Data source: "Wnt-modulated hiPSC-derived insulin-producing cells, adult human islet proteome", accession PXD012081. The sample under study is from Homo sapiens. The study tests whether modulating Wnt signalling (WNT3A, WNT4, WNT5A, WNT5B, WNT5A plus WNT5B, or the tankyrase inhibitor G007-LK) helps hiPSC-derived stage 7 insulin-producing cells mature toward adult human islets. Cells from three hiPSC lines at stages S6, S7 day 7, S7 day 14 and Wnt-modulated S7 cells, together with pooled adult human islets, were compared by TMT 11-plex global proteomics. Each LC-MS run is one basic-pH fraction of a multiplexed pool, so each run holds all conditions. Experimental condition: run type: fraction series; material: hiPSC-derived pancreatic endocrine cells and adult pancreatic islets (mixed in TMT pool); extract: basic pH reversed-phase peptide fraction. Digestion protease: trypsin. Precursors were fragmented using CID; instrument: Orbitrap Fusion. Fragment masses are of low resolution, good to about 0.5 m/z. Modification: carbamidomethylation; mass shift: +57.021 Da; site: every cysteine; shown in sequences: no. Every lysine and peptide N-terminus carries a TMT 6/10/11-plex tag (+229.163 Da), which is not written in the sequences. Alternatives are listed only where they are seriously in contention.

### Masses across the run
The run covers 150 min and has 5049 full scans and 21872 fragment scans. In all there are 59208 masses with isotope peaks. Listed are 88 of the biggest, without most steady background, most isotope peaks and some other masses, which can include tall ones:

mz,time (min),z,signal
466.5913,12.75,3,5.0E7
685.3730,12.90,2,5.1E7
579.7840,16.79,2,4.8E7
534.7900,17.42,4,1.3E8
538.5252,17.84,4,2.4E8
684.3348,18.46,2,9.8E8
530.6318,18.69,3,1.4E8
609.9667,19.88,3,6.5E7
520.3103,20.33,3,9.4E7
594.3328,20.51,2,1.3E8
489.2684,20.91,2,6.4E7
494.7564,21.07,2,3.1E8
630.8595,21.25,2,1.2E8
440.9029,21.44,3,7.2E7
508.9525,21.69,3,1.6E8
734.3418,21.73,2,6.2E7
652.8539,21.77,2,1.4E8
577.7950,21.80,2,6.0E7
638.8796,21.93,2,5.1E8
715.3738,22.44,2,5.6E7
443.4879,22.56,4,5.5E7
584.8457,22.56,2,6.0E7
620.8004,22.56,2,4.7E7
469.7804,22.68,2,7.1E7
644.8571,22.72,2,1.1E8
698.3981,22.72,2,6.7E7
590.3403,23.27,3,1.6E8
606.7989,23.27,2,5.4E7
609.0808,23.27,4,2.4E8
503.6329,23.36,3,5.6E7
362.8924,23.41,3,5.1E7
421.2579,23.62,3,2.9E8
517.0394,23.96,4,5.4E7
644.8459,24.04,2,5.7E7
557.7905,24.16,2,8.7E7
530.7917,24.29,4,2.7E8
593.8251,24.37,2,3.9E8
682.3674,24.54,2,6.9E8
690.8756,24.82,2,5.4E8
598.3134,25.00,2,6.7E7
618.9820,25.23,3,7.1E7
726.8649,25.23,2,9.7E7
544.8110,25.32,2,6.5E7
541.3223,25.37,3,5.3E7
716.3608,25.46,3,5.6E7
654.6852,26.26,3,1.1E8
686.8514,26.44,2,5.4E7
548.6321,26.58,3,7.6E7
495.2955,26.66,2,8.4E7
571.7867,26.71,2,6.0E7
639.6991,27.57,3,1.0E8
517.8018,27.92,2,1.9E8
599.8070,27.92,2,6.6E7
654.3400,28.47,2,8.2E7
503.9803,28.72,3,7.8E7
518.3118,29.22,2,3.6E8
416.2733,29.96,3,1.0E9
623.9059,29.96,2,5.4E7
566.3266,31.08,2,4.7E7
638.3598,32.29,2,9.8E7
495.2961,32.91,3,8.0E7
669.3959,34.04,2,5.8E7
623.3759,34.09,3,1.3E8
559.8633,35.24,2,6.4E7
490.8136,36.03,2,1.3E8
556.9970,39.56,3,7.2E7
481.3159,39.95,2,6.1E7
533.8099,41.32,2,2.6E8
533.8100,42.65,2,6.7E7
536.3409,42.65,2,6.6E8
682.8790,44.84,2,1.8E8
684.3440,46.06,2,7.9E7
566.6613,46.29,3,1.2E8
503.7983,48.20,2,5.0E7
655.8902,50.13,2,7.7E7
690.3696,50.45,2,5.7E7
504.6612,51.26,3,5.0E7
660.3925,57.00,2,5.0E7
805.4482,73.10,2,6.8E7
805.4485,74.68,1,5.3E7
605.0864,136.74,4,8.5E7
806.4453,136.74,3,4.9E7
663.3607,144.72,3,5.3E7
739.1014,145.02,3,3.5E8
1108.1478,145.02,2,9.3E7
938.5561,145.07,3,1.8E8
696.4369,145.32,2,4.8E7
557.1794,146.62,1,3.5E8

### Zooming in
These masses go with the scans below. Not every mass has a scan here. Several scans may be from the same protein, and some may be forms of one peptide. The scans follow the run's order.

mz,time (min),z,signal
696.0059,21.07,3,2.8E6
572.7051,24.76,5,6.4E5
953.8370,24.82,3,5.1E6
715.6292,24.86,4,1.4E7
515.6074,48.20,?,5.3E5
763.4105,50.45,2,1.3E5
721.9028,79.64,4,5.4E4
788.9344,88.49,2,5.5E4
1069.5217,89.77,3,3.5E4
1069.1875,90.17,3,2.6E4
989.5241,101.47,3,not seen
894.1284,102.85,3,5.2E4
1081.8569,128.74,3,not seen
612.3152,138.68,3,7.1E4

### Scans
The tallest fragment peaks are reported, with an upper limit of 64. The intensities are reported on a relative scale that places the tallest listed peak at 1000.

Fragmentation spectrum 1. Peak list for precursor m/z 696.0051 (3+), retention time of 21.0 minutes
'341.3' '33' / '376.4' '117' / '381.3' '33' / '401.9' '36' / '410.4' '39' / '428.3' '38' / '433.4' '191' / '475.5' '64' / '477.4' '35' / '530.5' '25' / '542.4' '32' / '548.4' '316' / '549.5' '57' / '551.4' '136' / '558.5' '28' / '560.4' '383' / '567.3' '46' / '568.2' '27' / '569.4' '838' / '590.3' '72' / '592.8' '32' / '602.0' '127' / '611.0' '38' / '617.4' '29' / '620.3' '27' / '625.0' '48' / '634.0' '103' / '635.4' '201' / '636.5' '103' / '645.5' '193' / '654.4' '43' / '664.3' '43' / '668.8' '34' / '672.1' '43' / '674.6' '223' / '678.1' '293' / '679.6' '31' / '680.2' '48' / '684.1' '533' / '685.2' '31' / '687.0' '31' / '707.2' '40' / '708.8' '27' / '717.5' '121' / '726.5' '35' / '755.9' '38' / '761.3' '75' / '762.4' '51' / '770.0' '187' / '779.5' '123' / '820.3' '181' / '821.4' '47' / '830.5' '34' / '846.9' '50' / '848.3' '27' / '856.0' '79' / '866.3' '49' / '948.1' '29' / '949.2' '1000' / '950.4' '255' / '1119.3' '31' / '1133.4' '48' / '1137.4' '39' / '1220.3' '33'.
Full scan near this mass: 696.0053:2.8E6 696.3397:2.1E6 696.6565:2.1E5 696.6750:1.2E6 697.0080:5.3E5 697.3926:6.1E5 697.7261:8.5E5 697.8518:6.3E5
Peak annotations: 376.4 y1; 433.4 y2; 548.4 y3; 635.4 y4; 779.5 y6; 477.4 y8++; 569.4 y10++; 634.0 y11++; 620.3 b3; 707.2 b4; 820.3 b5; 949.2 b6; 611.0 b9++; 654.4 b10++; 726.5 b12++; 770.0 b13++; 617.4 y4-H2O; 560.4 y10-H2O++; 602.0 b9-H2O++; 645.5 b10-H2O++; 717.5 b12-H2O++; 549.5 y3 M+1; 636.5 y4 M+1; 821.4 b5 M+1
Likeliest peptide: M(+15.99)NESLEPSSSSGSN(+0.98)GK
Probability: 99%
Source protein: Ras-related protein Rab-3D (RAB3D, O95716)

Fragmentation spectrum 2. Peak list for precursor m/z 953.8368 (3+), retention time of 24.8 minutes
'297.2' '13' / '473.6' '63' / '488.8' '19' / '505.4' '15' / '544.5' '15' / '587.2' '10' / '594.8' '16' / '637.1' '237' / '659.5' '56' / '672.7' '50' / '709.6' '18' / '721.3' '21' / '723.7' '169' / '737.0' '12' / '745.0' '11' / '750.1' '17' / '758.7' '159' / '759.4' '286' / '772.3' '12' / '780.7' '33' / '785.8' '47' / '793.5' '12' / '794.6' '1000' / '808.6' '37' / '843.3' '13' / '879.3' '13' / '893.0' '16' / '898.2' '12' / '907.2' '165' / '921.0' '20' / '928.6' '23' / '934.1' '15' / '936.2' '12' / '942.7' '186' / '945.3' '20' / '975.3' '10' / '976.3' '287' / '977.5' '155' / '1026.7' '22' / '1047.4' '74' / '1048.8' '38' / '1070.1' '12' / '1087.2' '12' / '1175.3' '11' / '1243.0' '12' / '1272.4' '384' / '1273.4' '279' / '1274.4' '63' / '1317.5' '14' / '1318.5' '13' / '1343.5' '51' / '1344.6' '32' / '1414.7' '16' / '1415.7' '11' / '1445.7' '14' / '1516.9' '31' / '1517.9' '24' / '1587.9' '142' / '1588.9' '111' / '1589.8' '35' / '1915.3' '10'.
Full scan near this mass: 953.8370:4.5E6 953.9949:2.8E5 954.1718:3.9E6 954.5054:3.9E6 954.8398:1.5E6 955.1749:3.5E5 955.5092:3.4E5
Peak annotations: 721.3 y4; 976.3 y7; 1047.4 y8; 1272.4 y10; 637.1 y10++; 1343.5 y11; 672.7 y11++; 1414.7 y12; 473.6 b5++; 659.5 b9++; 723.7 b10++; 758.7 b11++; 1587.9 b12; 794.6 b12++; 907.2 b14++; 942.7 b15++; 1026.7 b17++; 977.5 y7 M+1; 1273.4 y10 M+1; 1344.6 y11 M+1; 1415.7 y12 M+1; 1588.9 b12 M+1
Likeliest peptide: KGEGDAATEQAAPQAPASSEEK
Probability: 99%
Source protein: Neuromodulin (GAP43, P17677)

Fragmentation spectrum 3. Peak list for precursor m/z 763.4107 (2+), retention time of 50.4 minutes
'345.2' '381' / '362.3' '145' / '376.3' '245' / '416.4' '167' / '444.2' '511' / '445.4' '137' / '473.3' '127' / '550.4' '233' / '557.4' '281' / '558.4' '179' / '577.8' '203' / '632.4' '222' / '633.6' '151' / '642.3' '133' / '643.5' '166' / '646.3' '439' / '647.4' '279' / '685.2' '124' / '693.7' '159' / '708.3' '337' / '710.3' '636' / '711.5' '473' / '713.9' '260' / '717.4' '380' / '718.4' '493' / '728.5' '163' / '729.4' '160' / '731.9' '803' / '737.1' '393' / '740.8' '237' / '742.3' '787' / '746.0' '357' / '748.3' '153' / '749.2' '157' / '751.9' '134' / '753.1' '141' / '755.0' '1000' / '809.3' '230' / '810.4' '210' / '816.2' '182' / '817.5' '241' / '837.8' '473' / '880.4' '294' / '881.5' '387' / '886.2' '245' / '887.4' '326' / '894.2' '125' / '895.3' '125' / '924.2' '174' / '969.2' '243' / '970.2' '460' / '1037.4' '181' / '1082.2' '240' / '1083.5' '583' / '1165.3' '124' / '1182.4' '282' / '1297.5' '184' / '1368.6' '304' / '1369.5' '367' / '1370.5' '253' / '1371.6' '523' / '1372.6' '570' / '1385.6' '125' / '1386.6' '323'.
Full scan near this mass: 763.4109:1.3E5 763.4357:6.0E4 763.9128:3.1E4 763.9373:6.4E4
Peak annotations: 376.3 y1; 550.4 y3; 710.3 y4; 809.3 y5; 345.2 b1; 444.2 b2; 557.4 b3; 717.4 b4; 416.4 a2; 445.4 b2 M+1
Likeliest peptide: DVLCVCSSK
Probability: 99%
Source protein: Serine/threonine-protein kinase 33 (STK33, Q9BYT3)

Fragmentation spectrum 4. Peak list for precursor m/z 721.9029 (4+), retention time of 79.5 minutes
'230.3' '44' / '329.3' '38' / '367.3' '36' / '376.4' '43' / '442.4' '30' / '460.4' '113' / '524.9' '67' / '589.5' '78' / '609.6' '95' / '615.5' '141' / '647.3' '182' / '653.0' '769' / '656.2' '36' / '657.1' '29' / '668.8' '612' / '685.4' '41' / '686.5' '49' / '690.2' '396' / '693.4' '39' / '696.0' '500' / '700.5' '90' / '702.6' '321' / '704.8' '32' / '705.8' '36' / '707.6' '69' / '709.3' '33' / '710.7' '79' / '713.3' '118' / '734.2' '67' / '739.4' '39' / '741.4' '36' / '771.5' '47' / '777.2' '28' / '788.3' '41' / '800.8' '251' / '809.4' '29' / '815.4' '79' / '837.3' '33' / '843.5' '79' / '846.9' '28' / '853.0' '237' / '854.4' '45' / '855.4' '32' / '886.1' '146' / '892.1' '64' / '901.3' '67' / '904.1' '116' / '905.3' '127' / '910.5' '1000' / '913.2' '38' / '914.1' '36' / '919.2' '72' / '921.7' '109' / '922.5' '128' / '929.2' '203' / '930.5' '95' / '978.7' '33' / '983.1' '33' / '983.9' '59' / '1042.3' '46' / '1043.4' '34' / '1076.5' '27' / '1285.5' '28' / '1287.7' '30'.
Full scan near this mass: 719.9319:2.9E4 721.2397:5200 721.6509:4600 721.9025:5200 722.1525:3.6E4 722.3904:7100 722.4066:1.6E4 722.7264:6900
Peak annotations: 376.4 y1; 460.4 y4++; 524.9 y5++; 589.5 y6++; 702.6 y8++; 615.5 y12+++; 978.7 y13++; 653.0 y13+++; 696.0 y14+++; 853.0 y18+++; 329.3 b1; 442.4 b2; 685.4 b4; 929.2 b6; 741.4 b11++; 854.4 b13++; 919.2 b14++; 1076.5 b17++
Likeliest peptide: VLNEDELPSVRPEEEGEKK
Probability: 99%
Source protein: Chromodomain-helicase-DNA-binding protein 8 (CHD8, Q9HCK8)

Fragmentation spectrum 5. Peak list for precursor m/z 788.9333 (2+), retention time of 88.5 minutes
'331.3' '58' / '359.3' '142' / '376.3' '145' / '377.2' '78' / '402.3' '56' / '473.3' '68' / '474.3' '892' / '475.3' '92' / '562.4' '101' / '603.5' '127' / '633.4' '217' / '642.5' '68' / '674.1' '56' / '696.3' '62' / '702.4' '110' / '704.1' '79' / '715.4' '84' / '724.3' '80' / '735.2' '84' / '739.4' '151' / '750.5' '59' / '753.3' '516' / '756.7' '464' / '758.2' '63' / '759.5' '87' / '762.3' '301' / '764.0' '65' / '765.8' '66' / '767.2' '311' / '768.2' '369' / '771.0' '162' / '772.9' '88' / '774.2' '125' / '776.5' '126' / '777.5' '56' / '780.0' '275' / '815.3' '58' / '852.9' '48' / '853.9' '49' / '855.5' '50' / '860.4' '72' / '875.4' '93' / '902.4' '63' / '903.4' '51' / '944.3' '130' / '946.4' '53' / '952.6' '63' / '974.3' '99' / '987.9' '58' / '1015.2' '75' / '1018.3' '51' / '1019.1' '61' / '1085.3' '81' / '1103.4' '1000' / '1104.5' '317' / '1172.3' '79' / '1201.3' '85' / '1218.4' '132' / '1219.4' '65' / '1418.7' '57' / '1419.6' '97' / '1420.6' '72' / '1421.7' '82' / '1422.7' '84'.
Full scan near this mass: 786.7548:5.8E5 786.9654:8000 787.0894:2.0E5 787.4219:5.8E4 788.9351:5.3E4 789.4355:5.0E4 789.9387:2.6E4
Peak annotations: 376.3 y1; 562.4 y2; 633.4 y3; 762.3 y4; 875.4 y5; 1103.4 y7; 359.3 b1; 474.3 b2; 603.5 b3; 702.4 b4; 815.3 b5; 944.3 b6; 331.3 a1; 780.0 prec-H2O++; 475.3 b2 M+1; 1104.5 y7 M+1
Likeliest peptide: EN(+0.98)EVLEAWK
Probability: 95%
Source protein: Spectrin beta chain, non-erythrocytic 1 (SPTBN1, Q01082)

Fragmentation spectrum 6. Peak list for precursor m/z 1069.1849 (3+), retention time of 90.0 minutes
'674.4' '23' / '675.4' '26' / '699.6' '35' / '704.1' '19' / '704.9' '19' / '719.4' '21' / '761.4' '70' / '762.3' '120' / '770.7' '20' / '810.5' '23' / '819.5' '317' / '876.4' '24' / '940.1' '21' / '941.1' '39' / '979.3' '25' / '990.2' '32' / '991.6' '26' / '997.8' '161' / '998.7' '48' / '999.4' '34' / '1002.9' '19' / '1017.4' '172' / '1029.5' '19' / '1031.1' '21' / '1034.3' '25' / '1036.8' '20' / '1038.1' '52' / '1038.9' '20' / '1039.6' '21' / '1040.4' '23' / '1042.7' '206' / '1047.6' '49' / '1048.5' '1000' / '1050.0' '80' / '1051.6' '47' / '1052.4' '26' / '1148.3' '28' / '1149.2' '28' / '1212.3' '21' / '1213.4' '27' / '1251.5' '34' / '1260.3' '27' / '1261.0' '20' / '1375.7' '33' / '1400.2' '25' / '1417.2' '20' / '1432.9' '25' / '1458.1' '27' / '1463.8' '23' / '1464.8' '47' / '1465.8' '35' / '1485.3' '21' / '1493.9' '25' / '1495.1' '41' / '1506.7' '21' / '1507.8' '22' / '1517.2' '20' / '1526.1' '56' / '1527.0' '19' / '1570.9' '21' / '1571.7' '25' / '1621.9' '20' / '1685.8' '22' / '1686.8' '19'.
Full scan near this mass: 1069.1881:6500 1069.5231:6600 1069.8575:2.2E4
Peak annotations: 761.4 b9++; 940.1 b12++; 997.8 b13++; 1048.5 b14++
Likeliest peptide: DIANYNKEDDIEDTM(+15.99)EESGWK
Probability: 70%
Source protein: Transmembrane 9 superfamily member 4 (TM9SF4, Q92544), if the peptide is right

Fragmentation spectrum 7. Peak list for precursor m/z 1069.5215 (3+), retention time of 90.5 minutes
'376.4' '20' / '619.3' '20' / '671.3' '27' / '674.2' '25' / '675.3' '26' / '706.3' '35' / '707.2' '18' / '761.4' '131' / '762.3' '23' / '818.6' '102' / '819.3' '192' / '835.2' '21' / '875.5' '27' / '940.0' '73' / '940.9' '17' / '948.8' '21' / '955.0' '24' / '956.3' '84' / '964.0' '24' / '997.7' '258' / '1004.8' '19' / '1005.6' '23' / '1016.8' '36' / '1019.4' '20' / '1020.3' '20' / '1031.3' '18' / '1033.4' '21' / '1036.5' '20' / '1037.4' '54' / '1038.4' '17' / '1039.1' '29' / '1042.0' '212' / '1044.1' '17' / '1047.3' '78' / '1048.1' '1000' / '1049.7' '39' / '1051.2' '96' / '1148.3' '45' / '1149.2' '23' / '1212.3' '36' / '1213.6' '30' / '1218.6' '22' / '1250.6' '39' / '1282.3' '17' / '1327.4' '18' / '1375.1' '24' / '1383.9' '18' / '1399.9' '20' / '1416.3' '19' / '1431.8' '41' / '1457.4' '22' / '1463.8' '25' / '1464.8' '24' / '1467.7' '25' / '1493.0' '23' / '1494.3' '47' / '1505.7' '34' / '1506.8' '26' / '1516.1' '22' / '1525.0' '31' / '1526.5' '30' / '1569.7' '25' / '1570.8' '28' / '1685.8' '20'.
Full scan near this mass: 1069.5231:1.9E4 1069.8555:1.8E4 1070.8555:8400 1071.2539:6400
Peak annotations: 619.3 y3; 706.3 y4; 1569.7 y11; 761.4 b9++; 819.3 b10++; 875.5 b11++; 940.0 b12++; 997.7 b13++; 1048.1 b14++; 1250.6 b17++; 1039.1 b14-H2O++; 956.3 y14-H2O++ or y14-NH3++; 707.2 y4 M+1; 1570.8 y11 M+1
Likeliest peptide: DIANYNKEDDIEDTM(+15.99)EESGWK picked at isotope +1
Probability: 98%
Source protein: Transmembrane 9 superfamily member 4 (TM9SF4, Q92544)

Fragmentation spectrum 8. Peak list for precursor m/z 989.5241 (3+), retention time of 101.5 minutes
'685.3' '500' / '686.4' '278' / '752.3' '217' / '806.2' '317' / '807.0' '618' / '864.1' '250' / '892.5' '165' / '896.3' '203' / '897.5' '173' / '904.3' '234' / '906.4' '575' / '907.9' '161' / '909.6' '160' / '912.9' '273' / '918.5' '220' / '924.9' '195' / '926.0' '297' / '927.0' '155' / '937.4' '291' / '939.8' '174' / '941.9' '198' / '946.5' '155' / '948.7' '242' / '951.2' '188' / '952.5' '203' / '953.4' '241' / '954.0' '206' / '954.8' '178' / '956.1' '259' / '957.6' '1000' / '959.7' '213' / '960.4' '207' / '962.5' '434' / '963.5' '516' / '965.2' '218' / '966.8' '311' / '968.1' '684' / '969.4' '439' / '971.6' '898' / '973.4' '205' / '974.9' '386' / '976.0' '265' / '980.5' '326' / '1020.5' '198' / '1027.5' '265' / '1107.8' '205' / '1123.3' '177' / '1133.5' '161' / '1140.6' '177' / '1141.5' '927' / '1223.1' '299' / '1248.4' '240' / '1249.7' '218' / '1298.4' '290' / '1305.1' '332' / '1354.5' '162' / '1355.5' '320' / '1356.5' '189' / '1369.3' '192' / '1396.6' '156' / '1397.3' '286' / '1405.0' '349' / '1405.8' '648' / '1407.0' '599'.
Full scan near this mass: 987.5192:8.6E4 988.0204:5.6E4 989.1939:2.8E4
Peak annotations: nothing assigned
Likeliest peptide: unknown

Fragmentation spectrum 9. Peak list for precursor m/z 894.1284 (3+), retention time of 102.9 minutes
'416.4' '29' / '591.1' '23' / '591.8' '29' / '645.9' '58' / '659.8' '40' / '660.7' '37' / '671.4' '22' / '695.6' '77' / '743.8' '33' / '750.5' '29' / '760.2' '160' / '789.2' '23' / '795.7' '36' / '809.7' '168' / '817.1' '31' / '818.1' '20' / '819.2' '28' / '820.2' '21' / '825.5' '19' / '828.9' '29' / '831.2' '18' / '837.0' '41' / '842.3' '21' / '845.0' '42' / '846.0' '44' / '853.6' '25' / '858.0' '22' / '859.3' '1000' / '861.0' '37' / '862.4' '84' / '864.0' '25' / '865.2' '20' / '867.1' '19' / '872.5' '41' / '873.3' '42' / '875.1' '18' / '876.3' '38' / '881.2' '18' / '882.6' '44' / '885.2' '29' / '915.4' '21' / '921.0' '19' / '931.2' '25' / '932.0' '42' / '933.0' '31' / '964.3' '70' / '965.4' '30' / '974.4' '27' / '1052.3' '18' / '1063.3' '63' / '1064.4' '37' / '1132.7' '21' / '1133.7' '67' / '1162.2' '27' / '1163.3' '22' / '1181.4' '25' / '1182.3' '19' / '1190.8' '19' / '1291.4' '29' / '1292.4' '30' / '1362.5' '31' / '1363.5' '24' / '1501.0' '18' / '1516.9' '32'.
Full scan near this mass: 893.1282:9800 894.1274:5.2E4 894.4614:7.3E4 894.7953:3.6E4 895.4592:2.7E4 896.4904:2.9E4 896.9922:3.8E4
Peak annotations: 817.1 y8; 964.3 y9; 1063.3 y10; 1291.4 y12; 1362.5 y13; 671.4 b5; 915.4 b7; 659.8 b10++; 760.2 b12++; 809.7 b13++; 859.3 b14++; 818.1 y8 M+1; 965.4 y9 M+1; 1064.4 y10 M+1; 1363.5 y13 M+1
Likeliest peptide: ALGISPFHEHAEVVFTANDSGPR
Probability: 99%
Source protein: Transthyretin (TTR, P02766)

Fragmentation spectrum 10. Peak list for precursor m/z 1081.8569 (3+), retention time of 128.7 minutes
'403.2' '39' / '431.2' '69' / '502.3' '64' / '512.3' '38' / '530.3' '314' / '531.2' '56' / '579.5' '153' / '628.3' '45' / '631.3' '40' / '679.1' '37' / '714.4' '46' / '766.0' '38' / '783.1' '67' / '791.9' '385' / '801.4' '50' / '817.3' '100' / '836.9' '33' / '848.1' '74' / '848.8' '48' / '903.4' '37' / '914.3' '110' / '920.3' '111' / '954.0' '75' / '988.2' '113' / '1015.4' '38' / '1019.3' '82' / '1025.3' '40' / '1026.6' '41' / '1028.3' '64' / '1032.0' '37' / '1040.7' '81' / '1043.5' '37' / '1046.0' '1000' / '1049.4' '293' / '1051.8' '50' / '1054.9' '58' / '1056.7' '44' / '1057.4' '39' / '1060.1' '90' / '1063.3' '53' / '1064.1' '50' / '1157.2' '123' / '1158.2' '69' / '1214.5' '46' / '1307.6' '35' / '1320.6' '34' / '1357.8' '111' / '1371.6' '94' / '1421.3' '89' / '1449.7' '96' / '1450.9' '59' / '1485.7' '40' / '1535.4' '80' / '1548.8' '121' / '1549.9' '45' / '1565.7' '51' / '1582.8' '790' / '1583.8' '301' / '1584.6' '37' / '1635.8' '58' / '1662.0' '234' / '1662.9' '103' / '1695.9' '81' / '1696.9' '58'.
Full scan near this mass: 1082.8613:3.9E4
Peak annotations: 631.3 y5; 817.3 y6; 1371.6 y11; 1485.7 y12; 1582.8 y13; 791.9 y13++; 1695.9 y14; 1357.8 y23++; 431.2 b2; 530.3 b3; 714.4 b5; 801.4 b6; 579.5 b9++; 1320.6 b10; 1449.7 b11; 1548.8 b12; 1662.0 b13; 1046.0 b17++; 1421.3 b23++; 1535.4 b25++; 1565.7 y13-NH3; 512.3 b3-H2O; 531.2 b3 M+1; 1549.9 b12 M+1; 1583.8 y13 M+1; 1662.9 b13 M+1; 1696.9 y14 M+1
Likeliest peptide: NSVPSSLNEYEVLPNGCEAHWEVVER
Probability: 99%
Source protein: TBC1 domain family member 13 (TBC1D13, Q9NVG8)

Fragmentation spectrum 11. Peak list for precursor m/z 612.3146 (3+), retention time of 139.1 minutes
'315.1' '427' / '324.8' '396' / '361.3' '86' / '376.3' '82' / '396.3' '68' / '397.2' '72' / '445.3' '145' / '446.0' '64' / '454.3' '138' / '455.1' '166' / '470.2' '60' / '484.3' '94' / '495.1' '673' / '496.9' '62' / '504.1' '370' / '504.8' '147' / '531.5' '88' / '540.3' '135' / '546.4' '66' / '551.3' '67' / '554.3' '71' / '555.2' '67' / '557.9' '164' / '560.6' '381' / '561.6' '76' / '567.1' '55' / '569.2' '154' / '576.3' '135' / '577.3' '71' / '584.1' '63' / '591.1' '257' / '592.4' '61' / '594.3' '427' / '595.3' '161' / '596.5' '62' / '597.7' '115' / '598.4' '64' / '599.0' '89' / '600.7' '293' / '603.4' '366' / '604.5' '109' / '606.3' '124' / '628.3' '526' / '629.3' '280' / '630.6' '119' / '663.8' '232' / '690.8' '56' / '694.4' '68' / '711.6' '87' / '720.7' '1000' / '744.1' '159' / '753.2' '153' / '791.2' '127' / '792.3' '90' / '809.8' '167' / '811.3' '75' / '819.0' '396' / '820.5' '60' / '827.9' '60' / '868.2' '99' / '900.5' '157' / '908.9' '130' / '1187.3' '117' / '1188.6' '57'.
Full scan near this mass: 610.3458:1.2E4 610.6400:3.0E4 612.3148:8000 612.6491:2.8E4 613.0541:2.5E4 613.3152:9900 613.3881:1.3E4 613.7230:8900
Peak annotations: 361.3 y5++; 594.3 y9++; 324.8 b3++; 820.5 b5; 484.3 b6++; 557.9 b7++; 694.4 b9++
Likeliest peptide: RFDTAFFLCCLR
Probability: 90%
Source protein: Acyl-coenzyme A diphosphatase NUDT19 (NUDT19, A8MXV4)

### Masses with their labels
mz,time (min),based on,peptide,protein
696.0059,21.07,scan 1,M(+15.99)NESLEPSSSSGSN(+0.98)GK,RAB3D
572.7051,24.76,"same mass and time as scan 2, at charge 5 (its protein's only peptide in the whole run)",KGEGDAATEQAAPQAPASSEEK,GAP43 (rests on one peptide)
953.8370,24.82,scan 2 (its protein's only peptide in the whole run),KGEGDAATEQAAPQAPASSEEK,GAP43 (rests on one peptide)
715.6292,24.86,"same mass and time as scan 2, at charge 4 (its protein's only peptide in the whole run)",KGEGDAATEQAAPQAPASSEEK,GAP43 (rests on one peptide)
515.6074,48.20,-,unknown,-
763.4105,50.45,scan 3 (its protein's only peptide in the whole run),DVLCVCSSK,STK33 (rests on one peptide)
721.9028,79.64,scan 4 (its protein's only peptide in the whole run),VLNEDELPSVRPEEEGEKK,CHD8 (rests on one peptide)
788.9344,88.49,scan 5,EN(+0.98)EVLEAWK,SPTBN1
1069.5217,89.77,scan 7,DIANYNKEDDIEDTM(+15.99)EESGWK picked at isotope +1,TM9SF4
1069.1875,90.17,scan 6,DIANYNKEDDIEDTM(+15.99)EESGWK (uncertain),"TM9SF4, if the peptide is right"
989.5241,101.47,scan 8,unknown,-
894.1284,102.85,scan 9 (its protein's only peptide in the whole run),ALGISPFHEHAEVVFTANDSGPR,TTR (rests on one peptide)
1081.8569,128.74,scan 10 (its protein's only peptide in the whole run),NSVPSSLNEYEVLPNGCEAHWEVVER,TBC1D13 (rests on one peptide)
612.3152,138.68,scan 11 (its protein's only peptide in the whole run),RFDTAFFLCCLR,NUDT19 (rests on one peptide)